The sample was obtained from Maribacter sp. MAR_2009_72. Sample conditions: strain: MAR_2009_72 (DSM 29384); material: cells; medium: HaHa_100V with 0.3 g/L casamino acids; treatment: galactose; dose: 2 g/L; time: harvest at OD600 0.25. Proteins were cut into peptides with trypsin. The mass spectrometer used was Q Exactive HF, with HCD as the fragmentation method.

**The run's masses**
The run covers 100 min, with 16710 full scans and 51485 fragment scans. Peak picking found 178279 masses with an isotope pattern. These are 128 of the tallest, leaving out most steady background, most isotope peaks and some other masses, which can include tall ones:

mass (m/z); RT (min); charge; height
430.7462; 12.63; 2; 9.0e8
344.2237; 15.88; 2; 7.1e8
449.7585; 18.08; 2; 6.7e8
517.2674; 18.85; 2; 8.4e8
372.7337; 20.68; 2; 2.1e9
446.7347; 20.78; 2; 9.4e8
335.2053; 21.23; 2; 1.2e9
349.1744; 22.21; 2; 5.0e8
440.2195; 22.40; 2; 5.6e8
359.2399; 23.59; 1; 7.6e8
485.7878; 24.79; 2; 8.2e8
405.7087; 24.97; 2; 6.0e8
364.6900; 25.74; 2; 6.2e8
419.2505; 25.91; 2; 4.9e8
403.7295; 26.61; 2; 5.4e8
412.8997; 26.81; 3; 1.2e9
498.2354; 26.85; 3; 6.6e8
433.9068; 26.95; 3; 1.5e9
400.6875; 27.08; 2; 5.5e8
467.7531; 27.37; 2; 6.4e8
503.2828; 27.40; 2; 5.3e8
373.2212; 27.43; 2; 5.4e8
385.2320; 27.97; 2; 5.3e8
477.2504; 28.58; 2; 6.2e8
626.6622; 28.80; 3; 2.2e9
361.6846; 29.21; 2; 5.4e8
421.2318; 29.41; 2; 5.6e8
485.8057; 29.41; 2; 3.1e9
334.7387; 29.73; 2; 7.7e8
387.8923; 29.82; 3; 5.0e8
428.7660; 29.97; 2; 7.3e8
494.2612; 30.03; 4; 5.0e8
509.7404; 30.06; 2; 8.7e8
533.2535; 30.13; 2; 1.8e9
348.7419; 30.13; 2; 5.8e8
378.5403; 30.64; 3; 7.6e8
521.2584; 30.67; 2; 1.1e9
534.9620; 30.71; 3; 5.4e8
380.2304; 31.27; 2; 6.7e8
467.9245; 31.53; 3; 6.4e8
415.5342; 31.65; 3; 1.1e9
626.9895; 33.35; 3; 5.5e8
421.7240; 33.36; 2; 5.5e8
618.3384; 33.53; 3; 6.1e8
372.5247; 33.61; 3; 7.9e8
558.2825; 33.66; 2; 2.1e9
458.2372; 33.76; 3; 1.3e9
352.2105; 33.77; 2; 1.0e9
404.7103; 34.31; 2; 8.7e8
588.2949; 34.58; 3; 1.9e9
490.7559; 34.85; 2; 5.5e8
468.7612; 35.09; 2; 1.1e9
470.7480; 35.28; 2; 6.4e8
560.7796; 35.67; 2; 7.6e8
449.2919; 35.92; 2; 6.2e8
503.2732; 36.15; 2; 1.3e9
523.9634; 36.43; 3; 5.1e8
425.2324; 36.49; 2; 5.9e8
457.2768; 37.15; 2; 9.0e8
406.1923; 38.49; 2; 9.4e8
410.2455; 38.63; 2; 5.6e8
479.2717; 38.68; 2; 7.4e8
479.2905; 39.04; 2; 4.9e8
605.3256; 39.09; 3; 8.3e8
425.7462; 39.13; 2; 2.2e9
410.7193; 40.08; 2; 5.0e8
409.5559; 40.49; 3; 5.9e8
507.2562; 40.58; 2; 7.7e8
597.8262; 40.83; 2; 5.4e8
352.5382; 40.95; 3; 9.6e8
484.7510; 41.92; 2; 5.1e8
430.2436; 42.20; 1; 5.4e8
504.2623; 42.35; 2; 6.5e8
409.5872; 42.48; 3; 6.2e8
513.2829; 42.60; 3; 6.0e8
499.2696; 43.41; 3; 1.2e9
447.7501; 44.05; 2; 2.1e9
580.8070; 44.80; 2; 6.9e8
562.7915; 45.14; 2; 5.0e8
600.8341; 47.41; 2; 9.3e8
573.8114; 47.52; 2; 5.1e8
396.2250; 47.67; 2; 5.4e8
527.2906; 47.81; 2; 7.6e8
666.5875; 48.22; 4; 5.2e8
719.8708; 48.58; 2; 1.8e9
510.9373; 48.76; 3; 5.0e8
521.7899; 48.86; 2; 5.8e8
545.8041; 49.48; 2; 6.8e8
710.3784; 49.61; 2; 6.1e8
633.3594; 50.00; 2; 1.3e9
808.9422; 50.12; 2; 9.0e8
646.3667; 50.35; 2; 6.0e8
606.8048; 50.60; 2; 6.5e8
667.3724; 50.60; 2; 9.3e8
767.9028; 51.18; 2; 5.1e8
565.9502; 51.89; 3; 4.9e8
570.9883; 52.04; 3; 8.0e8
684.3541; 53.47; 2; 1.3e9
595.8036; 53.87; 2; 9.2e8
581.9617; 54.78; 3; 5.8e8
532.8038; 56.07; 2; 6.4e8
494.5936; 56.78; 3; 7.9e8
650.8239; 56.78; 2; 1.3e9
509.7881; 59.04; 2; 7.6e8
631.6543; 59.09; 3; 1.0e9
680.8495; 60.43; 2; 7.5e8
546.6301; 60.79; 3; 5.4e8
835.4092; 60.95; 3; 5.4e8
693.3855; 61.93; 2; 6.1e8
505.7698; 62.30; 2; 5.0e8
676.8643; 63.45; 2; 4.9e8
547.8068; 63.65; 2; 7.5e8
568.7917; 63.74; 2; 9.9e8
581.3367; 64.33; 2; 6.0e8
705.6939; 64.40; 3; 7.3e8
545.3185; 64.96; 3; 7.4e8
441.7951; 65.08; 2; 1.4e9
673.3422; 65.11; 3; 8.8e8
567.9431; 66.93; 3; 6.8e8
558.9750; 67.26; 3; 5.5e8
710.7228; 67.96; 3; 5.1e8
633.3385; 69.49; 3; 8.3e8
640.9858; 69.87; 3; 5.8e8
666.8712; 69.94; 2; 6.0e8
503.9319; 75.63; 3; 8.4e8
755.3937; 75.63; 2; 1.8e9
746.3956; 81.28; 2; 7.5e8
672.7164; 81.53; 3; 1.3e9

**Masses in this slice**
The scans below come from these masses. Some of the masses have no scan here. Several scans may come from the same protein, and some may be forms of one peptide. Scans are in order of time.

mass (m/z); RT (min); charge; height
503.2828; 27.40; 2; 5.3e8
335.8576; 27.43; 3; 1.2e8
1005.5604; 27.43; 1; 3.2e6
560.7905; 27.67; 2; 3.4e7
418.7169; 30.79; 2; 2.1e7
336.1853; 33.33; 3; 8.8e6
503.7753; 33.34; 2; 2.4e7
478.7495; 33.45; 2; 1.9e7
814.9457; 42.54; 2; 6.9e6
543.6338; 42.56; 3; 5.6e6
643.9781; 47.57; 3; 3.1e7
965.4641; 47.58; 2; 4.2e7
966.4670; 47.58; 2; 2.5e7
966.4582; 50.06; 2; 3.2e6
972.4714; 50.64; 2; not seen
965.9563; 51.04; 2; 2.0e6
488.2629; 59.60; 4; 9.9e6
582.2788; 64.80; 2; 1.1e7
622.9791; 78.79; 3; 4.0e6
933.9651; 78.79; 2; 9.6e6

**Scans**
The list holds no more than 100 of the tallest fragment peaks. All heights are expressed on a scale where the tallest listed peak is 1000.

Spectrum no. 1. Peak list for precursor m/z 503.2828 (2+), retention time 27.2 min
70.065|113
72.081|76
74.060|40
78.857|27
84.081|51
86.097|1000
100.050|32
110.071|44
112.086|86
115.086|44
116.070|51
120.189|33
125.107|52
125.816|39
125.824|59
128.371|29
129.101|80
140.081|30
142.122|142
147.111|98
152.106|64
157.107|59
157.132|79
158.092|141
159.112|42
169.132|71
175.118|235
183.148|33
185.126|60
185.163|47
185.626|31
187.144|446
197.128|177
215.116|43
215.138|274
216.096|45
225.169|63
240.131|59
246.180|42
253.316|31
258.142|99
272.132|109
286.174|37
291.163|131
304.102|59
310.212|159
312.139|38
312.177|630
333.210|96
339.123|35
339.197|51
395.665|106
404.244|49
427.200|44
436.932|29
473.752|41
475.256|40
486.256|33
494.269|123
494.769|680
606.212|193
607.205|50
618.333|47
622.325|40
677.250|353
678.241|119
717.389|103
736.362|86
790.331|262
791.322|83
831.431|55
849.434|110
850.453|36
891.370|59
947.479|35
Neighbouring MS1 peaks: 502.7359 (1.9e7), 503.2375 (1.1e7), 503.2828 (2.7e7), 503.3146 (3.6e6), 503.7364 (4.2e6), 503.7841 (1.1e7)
Fragment assignments: y1 at 175.118, y5 at 475.256, y6 at 622.325, y7 at 736.362, y8 at 849.434, b5 at 618.333, b6 at 717.389, b8 at 831.431, y1-H2O at 157.107, y1-NH3 at 158.092, y2-NH3 at 215.116, y3-NH3 at 272.132, p-H2O²⁺ at 494.269, p-NH3²⁺ at 494.769, Imm-V at 72.081, Imm-L/I at 86.097, Imm-R-NH3 at 112.086
Rank 1: RINFSVGGR
Probability: 0.99

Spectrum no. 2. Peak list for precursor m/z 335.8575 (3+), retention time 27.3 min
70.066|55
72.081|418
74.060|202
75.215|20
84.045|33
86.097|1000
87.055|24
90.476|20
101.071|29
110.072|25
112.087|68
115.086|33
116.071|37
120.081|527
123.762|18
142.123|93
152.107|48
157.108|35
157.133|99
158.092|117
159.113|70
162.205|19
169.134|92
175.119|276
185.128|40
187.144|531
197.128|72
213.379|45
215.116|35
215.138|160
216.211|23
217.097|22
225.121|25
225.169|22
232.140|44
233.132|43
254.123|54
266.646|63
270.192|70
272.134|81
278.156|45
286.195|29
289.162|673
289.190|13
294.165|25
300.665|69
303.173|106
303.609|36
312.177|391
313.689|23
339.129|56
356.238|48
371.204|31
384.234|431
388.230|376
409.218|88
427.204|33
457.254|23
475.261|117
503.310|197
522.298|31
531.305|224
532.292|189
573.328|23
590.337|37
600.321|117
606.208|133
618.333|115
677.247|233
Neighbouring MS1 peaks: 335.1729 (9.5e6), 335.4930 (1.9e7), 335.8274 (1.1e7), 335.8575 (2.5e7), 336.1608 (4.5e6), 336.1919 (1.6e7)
The same neutral mass as scan 1, in a different charge state and at about the same time. The peaks in common include scan 1's b5, y1 and y5.
Fragment assignments: y1 at 175.119, y2 at 232.140, y3 at 289.162, y4 at 388.230, y5 at 475.261, b2 at 270.192, b3 at 384.234, b4 at 531.305, b5 at 618.333, y1-H2O at 157.108, y1-NH3 at 158.092, y2-NH3 at 215.116, y3-NH3 at 272.134, y4-NH3 at 371.204, y5-H2O at 457.254, b5-H2O at 600.321, b5-H2O²⁺ at 300.665, a3 at 356.238, a4 at 503.310, a5 at 590.337, Imm-V at 72.081, Imm-L/I at 86.097, Imm-N at 87.055, Imm-R-NH3 at 112.087, Imm-F at 120.081
Rank 1: RINFSVGGR
Probability: 0.99

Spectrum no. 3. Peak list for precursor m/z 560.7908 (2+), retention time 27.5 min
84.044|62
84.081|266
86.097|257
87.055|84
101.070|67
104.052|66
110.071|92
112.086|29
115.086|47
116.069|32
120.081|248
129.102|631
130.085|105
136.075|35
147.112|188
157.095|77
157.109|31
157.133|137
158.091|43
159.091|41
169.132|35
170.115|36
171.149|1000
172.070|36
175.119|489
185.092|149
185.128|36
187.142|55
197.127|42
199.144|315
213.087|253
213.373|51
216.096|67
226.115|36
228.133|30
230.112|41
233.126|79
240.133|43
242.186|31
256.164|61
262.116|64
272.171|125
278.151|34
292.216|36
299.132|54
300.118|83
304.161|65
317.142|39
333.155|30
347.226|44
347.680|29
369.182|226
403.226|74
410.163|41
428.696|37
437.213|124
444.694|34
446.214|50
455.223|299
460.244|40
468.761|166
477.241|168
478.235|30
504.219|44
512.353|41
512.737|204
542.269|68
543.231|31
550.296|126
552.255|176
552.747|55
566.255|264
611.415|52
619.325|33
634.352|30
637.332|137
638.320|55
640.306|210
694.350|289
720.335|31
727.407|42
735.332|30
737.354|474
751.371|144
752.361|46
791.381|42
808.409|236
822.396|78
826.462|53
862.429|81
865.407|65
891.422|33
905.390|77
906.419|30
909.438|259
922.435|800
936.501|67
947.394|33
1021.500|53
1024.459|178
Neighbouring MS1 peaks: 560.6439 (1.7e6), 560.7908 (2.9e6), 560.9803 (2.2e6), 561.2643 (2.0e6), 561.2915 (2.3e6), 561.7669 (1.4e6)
Fragment assignments: y1 at 175.119, y2 at 304.161, y3 at 403.226, y4 at 550.296, y5 at 637.332, y6 at 751.371, y7 at 865.407, y8 at 922.435, y9 at 1021.500, b2 at 199.144, b3 at 256.164, y1-H2O at 157.109, y1-NH3 at 158.091, y5-H2O at 619.325, a2 at 171.149, Imm-E-H2O at 84.044, Imm-N at 87.055, Imm-R-NH3 at 112.086, Imm-F at 120.081
Rank 1: VVGNNSFVER
Probability: 0.99
Likely also present: KKGVVVFNAPYSNTR, 3+, precursor 560.64. Ions: y4 at 477.241, b5 at 512.353, y5 at 640.306, y6 at 737.354

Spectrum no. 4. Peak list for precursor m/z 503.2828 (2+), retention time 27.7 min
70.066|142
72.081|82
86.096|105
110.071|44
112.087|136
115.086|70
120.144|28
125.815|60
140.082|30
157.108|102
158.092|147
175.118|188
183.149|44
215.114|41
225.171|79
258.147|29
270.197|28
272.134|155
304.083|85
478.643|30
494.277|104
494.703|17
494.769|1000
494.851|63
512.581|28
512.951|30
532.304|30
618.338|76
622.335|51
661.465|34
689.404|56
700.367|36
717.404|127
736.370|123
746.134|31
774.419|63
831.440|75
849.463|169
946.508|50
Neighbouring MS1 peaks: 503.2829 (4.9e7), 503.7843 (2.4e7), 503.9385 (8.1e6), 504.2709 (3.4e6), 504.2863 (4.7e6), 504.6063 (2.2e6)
Same precursor as scan 1. The peaks in common include scan 1's b5, b6, b8, y1, y6 and y7.
Fragment assignments: y1 at 175.118, y6 at 622.335, y7 at 736.370, y8 at 849.463, b2 at 270.197, b5 at 618.338, b6 at 717.404, b7 at 774.419, b8 at 831.440, y1-H2O at 157.108, y1-NH3 at 158.092, y2-NH3 at 215.114, y3-NH3 at 272.134, b6-NH3 at 700.367, a6 at 689.404, p-H2O²⁺ at 494.277, p-NH3²⁺ at 494.769, Imm-V at 72.081, Imm-L/I at 86.096, Imm-R-NH3 at 112.087
Rank 1: RINFSVGGR
Probability: 0.99

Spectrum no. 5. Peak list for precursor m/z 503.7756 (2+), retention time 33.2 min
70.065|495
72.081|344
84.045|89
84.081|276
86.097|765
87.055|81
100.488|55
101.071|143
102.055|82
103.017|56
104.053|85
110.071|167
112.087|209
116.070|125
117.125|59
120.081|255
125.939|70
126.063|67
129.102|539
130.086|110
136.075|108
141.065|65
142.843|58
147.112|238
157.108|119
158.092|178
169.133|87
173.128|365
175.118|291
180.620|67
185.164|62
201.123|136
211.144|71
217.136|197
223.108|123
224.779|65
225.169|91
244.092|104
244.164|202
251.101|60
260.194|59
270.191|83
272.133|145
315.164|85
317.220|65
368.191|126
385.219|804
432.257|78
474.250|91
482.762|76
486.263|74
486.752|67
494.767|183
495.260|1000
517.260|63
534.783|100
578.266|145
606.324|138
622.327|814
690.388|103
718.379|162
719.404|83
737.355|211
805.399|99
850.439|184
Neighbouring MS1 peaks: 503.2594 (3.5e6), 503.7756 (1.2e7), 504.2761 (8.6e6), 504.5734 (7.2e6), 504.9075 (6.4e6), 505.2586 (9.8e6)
Compared with scan 1, the neutral mass is about 0.99 Da heavier. Recurring here: that scan's y1 and y6. Moved by the same mass: scan 1's b6 to 718.379, y7 to 737.355, y8 to 850.439.
Fragment assignments: y1 at 175.118, y6 at 622.327, y7 at 737.355, y8 at 850.439, b2 at 270.191, b3 at 385.219, b6 at 718.379, y1-H2O at 157.108, y1-NH3 at 158.092, y3-NH3 at 272.133, b3-NH3 at 368.191, a6 at 690.388, p-H2O²⁺ at 494.767, p-NH3²⁺ at 495.260, Imm-V at 72.081, Imm-L/I at 86.097, Imm-R-NH3 at 112.087, Imm-F at 120.081
Rank 1: RIN[Deamidated]FSVGGR
Probability: 0.99

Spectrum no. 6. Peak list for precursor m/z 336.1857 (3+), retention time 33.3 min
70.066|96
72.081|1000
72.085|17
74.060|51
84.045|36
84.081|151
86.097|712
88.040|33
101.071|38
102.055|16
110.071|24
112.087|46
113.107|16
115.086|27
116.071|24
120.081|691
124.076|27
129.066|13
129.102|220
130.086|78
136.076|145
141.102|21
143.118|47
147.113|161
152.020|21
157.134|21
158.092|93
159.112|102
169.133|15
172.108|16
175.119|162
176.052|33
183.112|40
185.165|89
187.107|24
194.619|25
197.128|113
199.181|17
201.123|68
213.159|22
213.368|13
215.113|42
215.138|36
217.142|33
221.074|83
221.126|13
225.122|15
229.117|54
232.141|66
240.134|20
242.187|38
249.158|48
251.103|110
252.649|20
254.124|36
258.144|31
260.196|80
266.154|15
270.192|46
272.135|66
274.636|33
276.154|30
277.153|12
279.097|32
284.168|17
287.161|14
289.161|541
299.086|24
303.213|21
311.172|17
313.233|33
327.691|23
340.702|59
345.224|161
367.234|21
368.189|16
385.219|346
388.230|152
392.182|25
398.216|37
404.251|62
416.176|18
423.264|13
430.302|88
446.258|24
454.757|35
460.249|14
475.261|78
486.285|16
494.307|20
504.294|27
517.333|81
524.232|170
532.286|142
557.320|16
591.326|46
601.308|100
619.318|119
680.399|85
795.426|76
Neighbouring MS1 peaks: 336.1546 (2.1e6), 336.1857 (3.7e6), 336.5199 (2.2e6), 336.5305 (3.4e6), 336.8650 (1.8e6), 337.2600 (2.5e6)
Same neutral mass as scan 5, in a different charge state and at about the same time. Shared peaks include scan 5's b2, b3 and y1.
Fragment assignments: y1 at 175.119, y2 at 232.141, y3 at 289.161, y4 at 388.230, y4²⁺ at 194.619, y5 at 475.261, b2 at 270.192, b3 at 385.219, b4 at 532.286, b5 at 619.318, y1-NH3 at 158.092, y2-NH3 at 215.113, y3-NH3 at 272.135, b3-NH3 at 368.189, b5-H2O at 601.308, a4 at 504.294, a5 at 591.326, internal-SV-CO at 159.112, internal-SV at 187.107, internal-IN[Deamidated]-CO at 201.123, internal-IN[Deamidated] at 229.117, Imm-V at 72.081, Imm-L/I at 86.097, Imm-R-NH3 at 112.087, Imm-F at 120.081
Rank 1: RIN[Deamidated]FSVGGR
Probability: 0.99

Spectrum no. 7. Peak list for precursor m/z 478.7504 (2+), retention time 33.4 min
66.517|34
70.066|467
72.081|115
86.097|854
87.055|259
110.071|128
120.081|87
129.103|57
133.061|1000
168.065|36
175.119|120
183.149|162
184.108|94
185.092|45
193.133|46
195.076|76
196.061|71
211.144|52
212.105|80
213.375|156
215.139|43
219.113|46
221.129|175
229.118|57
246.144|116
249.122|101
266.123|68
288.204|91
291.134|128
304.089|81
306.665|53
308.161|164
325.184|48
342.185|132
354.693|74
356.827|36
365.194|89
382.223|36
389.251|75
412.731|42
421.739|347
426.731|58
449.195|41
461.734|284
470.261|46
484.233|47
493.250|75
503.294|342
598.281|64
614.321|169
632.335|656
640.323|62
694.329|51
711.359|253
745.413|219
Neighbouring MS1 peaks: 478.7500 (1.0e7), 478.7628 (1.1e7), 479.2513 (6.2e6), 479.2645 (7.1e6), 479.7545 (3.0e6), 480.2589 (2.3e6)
Fragment assignments: y1 at 133.061, y2 at 246.144, b3 at 365.194, b4 at 493.250, b5 at 640.323, b6 at 711.359, b7²⁺ at 412.731, y2-NH3 at 229.118, b6-NH3 at 694.329, internal-HQFA at 484.233, Imm-L/I at 86.097, Imm-N at 87.055, Imm-H at 110.071, Imm-F at 120.081
Rank 1: LNHQFALN
Probability: 0.98
From: 3-dehydroquinate synthase (SAMN05192545_0651, A0ABY0U443, Maribacter dokdonensis)

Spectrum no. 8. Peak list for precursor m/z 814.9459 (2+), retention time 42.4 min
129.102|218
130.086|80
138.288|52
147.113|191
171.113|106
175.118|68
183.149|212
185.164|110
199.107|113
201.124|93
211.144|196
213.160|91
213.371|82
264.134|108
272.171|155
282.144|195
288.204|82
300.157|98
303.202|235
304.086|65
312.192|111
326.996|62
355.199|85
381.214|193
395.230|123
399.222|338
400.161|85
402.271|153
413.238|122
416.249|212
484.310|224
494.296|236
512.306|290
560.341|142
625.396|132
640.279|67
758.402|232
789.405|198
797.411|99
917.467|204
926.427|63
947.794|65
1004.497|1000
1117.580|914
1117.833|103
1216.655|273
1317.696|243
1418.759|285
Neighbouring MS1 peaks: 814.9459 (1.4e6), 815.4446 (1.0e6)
Fragment assignments: y1 at 147.113, y3 at 303.202, y4 at 402.271, y6 at 560.341, y8 at 789.405, y9 at 917.467, y10 at 1004.497, y11 at 1117.580, y12 at 1216.655, y13 at 1317.696, y14 at 1418.759, y15²⁺ at 758.402, b2 at 211.144, b3 at 312.192, b4 at 413.238, b5 at 512.306, b6 at 625.396, y1-H2O at 129.102, y1-NH3 at 130.086, b4-H2O at 395.230, b5-H2O at 494.296, a2 at 183.149, a5 at 484.310, internal-AV at 171.113, internal-VL-CO at 185.164, internal-PT at 199.107, internal-TV at 201.124, internal-VL at 213.160, internal-PTT-H2O at 282.144, internal-PTT at 300.157, internal-PTTV at 399.222
Rank 1: IPTTVLSQNDSAVGVK
Probability: 0.99
From: 3-dehydroquinate synthase (SAMN05192545_0651, A0ABY0U443, Maribacter dokdonensis)

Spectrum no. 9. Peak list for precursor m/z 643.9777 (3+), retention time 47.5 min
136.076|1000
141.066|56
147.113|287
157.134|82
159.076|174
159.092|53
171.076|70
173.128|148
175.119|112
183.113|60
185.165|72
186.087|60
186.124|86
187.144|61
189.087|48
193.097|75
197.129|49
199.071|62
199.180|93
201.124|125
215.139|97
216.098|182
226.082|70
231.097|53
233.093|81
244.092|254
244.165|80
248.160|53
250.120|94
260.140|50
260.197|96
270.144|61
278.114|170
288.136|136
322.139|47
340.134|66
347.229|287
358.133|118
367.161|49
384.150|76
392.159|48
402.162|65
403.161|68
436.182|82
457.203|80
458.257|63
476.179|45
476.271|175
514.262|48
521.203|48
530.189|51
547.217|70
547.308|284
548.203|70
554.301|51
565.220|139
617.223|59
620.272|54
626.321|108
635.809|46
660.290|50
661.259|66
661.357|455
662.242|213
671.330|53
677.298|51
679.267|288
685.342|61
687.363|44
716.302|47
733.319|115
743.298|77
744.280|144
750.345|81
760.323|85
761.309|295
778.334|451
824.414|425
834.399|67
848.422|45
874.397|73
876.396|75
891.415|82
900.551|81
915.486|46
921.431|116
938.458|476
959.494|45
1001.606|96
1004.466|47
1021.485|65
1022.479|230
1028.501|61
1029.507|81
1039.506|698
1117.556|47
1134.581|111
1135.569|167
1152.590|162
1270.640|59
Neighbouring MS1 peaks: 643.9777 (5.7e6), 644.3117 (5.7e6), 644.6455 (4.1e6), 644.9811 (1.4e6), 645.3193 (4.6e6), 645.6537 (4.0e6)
Fragment assignments: y1 at 147.113, y2 at 260.197, y3 at 347.229, y4 at 476.271, y5 at 547.308, y6 at 661.357, y7 at 824.414, y8 at 938.458, y9 at 1039.506, y10 at 1152.590, b2 at 159.076, b3 at 322.139, b4 at 436.182, b5 at 565.220, b6 at 679.267, b7 at 778.334, b8 at 891.415, y4-H2O at 458.257, y8-NH3 at 921.431, y9-H2O at 1021.485, y9-NH3 at 1022.479, y10-H2O at 1134.581, y10-NH3 at 1135.569, b2-H2O at 141.066, b5-H2O at 547.217, b5-NH3 at 548.203, b6-H2O at 661.259, b6-NH3 at 662.242, b7-H2O at 760.323, b7-NH3 at 761.309, b8-NH3 at 874.397, a7 at 750.345, internal-SI-CO at 173.128, internal-SI-H2O at 183.113, internal-NA at 186.087, internal-LT-CO at 187.144, internal-LT-H2O at 197.129, internal-SI at 201.124, internal-LT at 215.139, internal-TN at 216.098, internal-NE-H2O at 226.082, internal-NE at 244.092, internal-YN-CO at 250.120, internal-YN at 278.114, internal-NEN at 358.133, internal-NYN at 392.159, internal-NAES at 402.162, internal-NENV at 457.203, internal-YNEN at 521.203, Imm-Y at 136.076
Rank 1: TGYNENVLTNYNAESIK
Probability: 0.99

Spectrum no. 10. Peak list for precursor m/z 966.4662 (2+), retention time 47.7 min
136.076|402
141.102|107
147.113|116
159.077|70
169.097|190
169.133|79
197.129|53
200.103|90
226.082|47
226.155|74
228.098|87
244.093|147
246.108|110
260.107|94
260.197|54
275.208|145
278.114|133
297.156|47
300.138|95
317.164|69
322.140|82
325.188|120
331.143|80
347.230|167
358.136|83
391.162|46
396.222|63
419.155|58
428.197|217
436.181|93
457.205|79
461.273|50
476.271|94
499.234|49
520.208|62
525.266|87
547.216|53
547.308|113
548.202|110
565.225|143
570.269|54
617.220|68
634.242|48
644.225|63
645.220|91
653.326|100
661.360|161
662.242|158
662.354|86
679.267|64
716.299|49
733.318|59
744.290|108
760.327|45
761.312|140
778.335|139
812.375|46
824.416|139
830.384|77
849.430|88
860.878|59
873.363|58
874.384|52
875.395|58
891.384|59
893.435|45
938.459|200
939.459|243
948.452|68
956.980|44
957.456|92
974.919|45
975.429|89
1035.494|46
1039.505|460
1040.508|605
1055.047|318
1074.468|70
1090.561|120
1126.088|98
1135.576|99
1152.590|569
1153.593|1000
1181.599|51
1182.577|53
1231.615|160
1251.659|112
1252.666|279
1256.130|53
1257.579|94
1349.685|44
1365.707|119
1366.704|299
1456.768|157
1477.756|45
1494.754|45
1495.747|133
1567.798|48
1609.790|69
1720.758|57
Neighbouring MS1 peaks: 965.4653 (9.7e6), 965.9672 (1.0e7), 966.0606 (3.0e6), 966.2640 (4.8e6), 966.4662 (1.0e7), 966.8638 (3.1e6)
Fragment assignments: y1 at 147.113, y2 at 260.197, y3 at 347.230, y4 at 476.271, y5 at 547.308, y7 at 824.416, y8 at 938.459, y9 at 1039.505, y10 at 1152.590, y11 at 1251.659, y12 at 1365.707, y13 at 1494.754, b2 at 159.077, b3 at 322.140, b4 at 436.181, b5 at 565.225, b6 at 679.267, b7 at 778.335, b4-NH3 at 419.155, b5-H2O at 547.216, b5-NH3 at 548.202, b6-NH3 at 662.242, b7-H2O at 760.327, b7-NH3 at 761.312, internal-NEN at 358.136, internal-NENV at 457.205, Imm-Y at 136.076, y8 13C at 939.459, y9 13C at 1040.508, y10 13C at 1153.593, y11 13C at 1252.666, y12 13C at 1366.704, y13 13C at 1495.747
Rank 1: TGYNENVLTNYNAESIK isolated at M+2
Probability: 0.99

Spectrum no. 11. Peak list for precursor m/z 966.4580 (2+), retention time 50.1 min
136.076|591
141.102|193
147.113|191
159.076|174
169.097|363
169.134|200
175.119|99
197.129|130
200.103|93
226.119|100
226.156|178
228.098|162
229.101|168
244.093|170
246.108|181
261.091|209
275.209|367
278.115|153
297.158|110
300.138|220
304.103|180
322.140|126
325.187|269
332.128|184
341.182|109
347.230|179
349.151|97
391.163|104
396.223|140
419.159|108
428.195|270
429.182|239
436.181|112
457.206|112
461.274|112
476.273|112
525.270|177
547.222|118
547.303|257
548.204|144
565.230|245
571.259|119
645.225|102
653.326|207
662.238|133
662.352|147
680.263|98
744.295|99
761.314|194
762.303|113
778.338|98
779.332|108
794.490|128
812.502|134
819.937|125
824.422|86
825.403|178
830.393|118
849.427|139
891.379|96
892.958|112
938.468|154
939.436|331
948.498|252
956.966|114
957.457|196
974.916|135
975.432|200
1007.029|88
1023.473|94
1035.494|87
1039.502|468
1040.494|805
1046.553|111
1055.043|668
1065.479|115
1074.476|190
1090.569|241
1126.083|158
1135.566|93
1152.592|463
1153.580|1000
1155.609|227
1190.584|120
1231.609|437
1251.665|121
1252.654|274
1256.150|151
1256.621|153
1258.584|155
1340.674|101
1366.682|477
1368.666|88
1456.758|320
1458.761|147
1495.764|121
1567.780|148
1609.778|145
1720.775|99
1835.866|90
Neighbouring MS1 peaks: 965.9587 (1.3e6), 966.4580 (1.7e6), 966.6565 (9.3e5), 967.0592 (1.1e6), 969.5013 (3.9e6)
Fragment assignments: y1 at 147.113, y3 at 347.230, y4 at 476.273, y5 at 547.303, y7 at 825.403, y8 at 939.436, y9 at 1040.494, y10 at 1153.580, y11 at 1252.654, y12 at 1366.682, y14 at 1609.778, b2 at 159.076, b3 at 322.140, b4 at 436.181, b5 at 565.230, b7 at 778.338, y9-NH3 at 1023.473, y10-H2O at 1135.566, b4-NH3 at 419.159, b5-H2O at 547.222, b5-NH3 at 548.204, b6-NH3 at 662.238, b7-NH3 at 761.314, b9-NH3 at 975.432, p-H2O²⁺ at 956.966, p-NH3²⁺ at 957.457, internal-NENV at 457.206, Imm-Y at 136.076
Rank 1: TGYNENVLTNYN[Deamidated]AESIK isolated at M+1
Probability: 0.65
Could also be: TGYNEN[Deamidated]VLTNYNAESIK isolated at M+1 [0.15]; TGYNENVLTN[Deamidated]YNAESIK isolated at M+1 [0.10]

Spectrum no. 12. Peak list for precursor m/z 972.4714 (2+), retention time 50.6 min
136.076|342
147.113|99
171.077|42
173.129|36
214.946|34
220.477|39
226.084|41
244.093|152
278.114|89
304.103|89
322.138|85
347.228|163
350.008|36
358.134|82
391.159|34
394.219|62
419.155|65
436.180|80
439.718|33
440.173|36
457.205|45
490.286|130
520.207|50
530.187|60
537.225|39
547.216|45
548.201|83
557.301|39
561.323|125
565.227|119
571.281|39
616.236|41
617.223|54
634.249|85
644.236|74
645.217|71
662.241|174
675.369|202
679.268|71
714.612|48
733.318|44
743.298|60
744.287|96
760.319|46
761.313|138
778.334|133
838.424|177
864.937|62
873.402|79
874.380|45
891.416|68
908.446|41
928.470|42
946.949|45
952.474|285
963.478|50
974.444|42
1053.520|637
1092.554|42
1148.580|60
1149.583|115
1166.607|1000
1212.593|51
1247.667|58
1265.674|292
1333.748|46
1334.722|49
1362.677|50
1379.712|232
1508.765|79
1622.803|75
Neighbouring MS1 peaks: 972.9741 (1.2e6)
Compared with scan 9, the neutral mass is about 14.02 Da heavier. The peaks in common include that scan's b3, b4, b5, b6, b7, b8, y1 and y3. Shifted by that mass: scan 9's y4 to 490.286, y5 to 561.323, y6 to 675.369, y7 to 838.424, y8 to 952.474.
Fragment assignments: y1 at 147.113, y3 at 347.228, y4 at 490.286, y5 at 561.323, y6 at 675.369, y7 at 838.424, y8 at 952.474, y9 at 1053.520, y10 at 1166.607, y11 at 1265.674, y12 at 1379.712, y13 at 1508.765, y14 at 1622.803, b3 at 322.138, b4 at 436.180, b5 at 565.227, b6 at 679.268, b7 at 778.334, b8 at 891.416, y10-H2O at 1148.580, y10-NH3 at 1149.583, y11-H2O at 1247.667, y12-NH3 at 1362.677, b4-NH3 at 419.155, b5-H2O at 547.216, b5-NH3 at 548.201, b6-NH3 at 662.241, b7-H2O at 760.319, b7-NH3 at 761.313, b8-H2O at 873.402, b9-H2O at 974.444, p-H2O²⁺ at 963.478, internal-NE-H2O at 226.084, internal-NE at 244.093, internal-YN at 278.114, internal-NEN at 358.134, internal-NENV at 457.205, Imm-Y at 136.076
Rank 1: TGYNENVLTNYNAE[Methyl]SIK
Probability: 0.90

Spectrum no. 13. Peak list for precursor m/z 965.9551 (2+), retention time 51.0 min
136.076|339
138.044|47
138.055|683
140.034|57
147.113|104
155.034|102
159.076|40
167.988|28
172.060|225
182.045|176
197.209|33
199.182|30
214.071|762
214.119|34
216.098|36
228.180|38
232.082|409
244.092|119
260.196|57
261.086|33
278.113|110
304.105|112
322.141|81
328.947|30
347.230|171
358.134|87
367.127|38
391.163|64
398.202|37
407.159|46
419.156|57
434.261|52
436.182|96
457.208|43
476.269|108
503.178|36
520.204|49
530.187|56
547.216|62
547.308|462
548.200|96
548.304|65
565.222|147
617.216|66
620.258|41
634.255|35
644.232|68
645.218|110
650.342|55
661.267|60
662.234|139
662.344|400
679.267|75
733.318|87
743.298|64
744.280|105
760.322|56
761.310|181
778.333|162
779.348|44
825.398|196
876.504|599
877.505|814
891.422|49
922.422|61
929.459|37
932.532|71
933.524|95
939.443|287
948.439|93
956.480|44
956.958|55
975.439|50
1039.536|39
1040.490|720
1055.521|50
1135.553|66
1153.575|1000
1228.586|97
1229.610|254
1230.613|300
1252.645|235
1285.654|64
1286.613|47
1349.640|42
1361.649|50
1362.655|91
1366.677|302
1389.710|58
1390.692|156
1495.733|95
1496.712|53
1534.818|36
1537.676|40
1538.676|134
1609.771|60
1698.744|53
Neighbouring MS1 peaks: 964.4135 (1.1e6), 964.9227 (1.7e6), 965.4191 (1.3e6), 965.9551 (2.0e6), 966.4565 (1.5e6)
Relative to scan 9, this peptide measures about 0.98 Da heavier. Recurring here: scan 9's b6, b7, b8, y1, y2, y3, y4 and y5. Moved by the same mass: scan 9's y6 to 662.344, y7 to 825.398, y8 to 939.443, y9 to 1040.490, y10 to 1153.575.
Fragment assignments: y1 at 147.113, y2 at 260.196, y3 at 347.230, y4 at 476.269, y5 at 547.308, y6 at 662.344, y7 at 825.398, y8 at 939.443, y9 at 1040.490, y10 at 1153.575, y11 at 1252.645, y12 at 1366.677, y13 at 1495.733, y14 at 1609.771, b2 at 159.076, b3 at 322.141, b4 at 436.182, b5 at 565.222, b6 at 679.267, b7 at 778.333, b8 at 891.422, y8-NH3 at 922.422, y10-H2O at 1135.553, y12-NH3 at 1349.640, b4-NH3 at 419.156, b5-H2O at 547.216, b5-NH3 at 548.200, b6-H2O at 661.267, b6-NH3 at 662.234, b7-H2O at 760.322, b7-NH3 at 761.310, b9-NH3 at 975.439, p-H2O²⁺ at 956.958, internal-NV at 214.119, internal-TN at 216.098, internal-NE at 244.092, internal-YN at 278.113, internal-NEN at 358.134, internal-YNE at 407.159, Imm-Y at 136.076
Rank 1: TGYNENVLTNYN[Deamidated]AESIK
Probability: 0.99

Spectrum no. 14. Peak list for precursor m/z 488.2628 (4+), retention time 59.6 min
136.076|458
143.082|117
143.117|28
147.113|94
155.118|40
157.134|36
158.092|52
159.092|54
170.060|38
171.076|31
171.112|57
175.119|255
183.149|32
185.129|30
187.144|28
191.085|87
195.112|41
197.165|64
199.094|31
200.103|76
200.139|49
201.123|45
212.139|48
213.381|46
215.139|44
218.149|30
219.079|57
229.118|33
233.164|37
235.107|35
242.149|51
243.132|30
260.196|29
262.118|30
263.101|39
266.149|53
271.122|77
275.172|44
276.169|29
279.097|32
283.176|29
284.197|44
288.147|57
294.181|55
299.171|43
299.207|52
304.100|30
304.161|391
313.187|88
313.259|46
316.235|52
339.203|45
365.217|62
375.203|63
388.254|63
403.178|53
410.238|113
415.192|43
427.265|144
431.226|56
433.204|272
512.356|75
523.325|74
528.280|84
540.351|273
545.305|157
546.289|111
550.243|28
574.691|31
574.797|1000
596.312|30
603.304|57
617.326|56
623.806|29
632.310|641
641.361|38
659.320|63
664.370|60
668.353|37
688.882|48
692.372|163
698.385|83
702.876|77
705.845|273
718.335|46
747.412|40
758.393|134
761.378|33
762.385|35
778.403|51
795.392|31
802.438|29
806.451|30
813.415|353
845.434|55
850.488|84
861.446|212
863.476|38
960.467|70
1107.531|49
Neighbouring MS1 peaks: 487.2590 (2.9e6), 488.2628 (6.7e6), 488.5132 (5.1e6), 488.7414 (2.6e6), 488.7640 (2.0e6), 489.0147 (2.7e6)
Fragment assignments: y1 at 175.119, y2 at 304.161, y3 at 433.204, y4 at 546.289, y5 at 617.326, y7 at 861.446, y7²⁺ at 431.226, y9²⁺ at 574.797, y10²⁺ at 632.310, y11²⁺ at 705.845, y12²⁺ at 762.385, b3 at 299.207, b4 at 427.265, b5 at 540.351, b7 at 802.438, b12²⁺ at 702.876, y1-NH3 at 158.092, y3-H2O at 415.192, y4-H2O at 528.280, b4-NH3 at 410.238, b5-NH3 at 523.325, a5 at 512.356, internal-VA-CO at 143.117, internal-AI-CO at 157.134, internal-VA at 171.112, internal-AI at 185.129, internal-AQ at 200.103, internal-IE-CO at 215.139, internal-FD-CO at 235.107, internal-QL at 242.149, internal-IE at 243.132, internal-FD at 263.101, internal-MR at 288.147, internal-VAQ at 299.171, internal-AQL at 313.187, internal-DMR at 403.178, internal-FDMR at 550.243
Rank 1: KVAQLFDMRPFAIEER
Probability: 0.99

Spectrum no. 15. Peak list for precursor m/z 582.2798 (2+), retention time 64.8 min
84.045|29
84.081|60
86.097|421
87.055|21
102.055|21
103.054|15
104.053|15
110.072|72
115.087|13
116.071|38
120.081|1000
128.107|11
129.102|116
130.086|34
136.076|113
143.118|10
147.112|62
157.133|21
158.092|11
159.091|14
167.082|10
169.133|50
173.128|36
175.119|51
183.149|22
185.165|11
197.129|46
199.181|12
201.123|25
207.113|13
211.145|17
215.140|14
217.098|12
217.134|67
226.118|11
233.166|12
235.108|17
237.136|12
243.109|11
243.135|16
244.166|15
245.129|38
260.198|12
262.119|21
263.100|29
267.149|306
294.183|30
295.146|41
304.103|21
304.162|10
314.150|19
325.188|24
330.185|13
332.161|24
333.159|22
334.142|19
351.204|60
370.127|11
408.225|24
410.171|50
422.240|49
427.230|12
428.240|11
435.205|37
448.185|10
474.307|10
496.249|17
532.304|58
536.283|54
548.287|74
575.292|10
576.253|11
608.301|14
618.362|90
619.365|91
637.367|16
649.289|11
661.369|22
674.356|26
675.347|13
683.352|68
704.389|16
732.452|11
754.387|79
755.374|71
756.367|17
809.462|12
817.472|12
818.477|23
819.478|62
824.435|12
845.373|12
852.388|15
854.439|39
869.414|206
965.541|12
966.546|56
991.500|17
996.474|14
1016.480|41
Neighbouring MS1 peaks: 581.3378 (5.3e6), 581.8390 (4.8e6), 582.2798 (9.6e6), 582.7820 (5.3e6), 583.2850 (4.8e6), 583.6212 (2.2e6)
Fragment assignments: y1 at 147.112, y2 at 294.183, y3 at 351.204, y4 at 422.240, y5 at 536.283, y6 at 683.352, y7 at 754.387, y8 at 869.414, y8²⁺ at 435.205, y9 at 1016.480, b2 at 295.146, b3 at 410.171, y1-H2O at 129.102, y1-NH3 at 130.086, y8-NH3 at 852.388, a2 at 267.149, internal-NAG at 243.109, internal-FN at 262.119, internal-FDA at 334.142, internal-DAFN at 448.185, Imm-K-NH3 at 84.081, Imm-N at 87.055, Imm-F at 120.081
Rank 1: FFDAFNAGFK
Probability: 0.99
Likely also present: ISMKDVISTDELHVFTSGTSR, 4+, precursor 581.55. Ions: y1 at 175.119, b2 at 201.123, b3 at 332.161, y6 at 608.301, b6 at 674.356, y7 at 755.374, y8 at 854.439, y9 at 991.500

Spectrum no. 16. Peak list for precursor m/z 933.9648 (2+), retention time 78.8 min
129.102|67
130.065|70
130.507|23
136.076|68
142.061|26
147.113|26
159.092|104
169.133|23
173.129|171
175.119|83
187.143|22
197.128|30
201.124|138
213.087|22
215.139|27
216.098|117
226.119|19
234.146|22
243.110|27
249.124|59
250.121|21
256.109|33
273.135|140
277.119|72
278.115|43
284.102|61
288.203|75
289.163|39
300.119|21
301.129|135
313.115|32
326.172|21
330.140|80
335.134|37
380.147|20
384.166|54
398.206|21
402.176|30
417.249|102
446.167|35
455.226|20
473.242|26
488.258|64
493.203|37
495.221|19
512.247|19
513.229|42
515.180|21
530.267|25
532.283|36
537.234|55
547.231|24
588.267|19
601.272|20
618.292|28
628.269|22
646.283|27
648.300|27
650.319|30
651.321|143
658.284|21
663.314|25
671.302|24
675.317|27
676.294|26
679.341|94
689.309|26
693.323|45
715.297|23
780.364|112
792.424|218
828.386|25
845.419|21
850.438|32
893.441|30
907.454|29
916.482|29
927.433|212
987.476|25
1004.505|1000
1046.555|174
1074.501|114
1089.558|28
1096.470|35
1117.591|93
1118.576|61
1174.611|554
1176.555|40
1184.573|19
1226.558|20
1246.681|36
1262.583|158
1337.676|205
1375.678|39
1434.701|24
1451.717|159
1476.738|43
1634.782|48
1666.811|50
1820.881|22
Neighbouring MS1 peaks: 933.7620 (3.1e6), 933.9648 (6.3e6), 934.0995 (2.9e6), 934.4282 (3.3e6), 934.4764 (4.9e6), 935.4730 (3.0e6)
Fragment assignments: y1 at 175.119, y2 at 288.203, y3 at 417.249, y5 at 679.341, y6 at 792.424, y7 at 907.454, y8 at 1004.505, y9 at 1117.591, y10 at 1174.611, y11 at 1337.676, y12 at 1451.717, y14 at 1666.811, b2 at 201.124, b6 at 693.323, y8-NH3 at 987.476, y12-NH3 at 1434.701, b4-H2O at 398.206, b5-H2O at 512.247, b5-NH3 at 513.229, b6-H2O at 675.317, b6-NH3 at 676.294, b8-H2O at 845.419, a2 at 173.129, internal-PD at 213.087, internal-SQ at 216.098, internal-QN at 243.110, internal-NY-CO at 250.121, internal-NY at 278.115, internal-LPD at 326.172, internal-SQN at 330.140, internal-NYG at 335.134, internal-PDIF at 473.242, internal-SQNY at 493.203, internal-PDIFD at 588.267, Imm-Y at 136.076
Rank 1: TVSQNYGLPDIFDELR
Probability: 0.99

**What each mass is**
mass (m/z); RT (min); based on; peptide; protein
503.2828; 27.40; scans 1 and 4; RINFSVGGR; -
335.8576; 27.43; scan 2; RINFSVGGR; -
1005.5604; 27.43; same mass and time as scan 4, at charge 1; RINFSVGGR; -
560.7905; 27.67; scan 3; VVGNNSFVER; -
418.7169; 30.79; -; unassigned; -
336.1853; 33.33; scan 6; RIN[Deamidated]FSVGGR; -
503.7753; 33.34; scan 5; RIN[Deamidated]FSVGGR; -
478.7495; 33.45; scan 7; LNHQFALN; 3-dehydroquinate synthase (A0ABY0U443)
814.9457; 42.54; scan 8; IPTTVLSQNDSAVGVK; 3-dehydroquinate synthase (A0ABY0U443)
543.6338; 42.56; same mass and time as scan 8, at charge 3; IPTTVLSQNDSAVGVK; 3-dehydroquinate synthase (A0ABY0U443)
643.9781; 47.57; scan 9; TGYNENVLTNYNAESIK; -
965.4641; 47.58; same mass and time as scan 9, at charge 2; TGYNENVLTNYNAESIK; -
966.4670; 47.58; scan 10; TGYNENVLTNYNAESIK isolated at M+2; -
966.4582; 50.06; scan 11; TGYNENVLTNYN[Deamidated]AESIK isolated at M+1 (uncertain); -
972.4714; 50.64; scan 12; TGYNENVLTNYNAE[Methyl]SIK; -
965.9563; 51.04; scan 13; TGYNENVLTNYN[Deamidated]AESIK; -
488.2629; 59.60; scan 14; KVAQLFDMRPFAIEER; -
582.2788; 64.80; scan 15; FFDAFNAGFK; -
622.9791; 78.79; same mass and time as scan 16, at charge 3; TVSQNYGLPDIFDELR; -
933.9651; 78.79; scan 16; TVSQNYGLPDIFDELR; -

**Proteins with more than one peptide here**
- Scans 7 and 8: 2 peptides of 3-dehydroquinate synthase (SAMN05192545_0651, A0ABY0U443, Maribacter dokdonensis). These scans cover residues 144-159 and 379-386 of its 386 residues.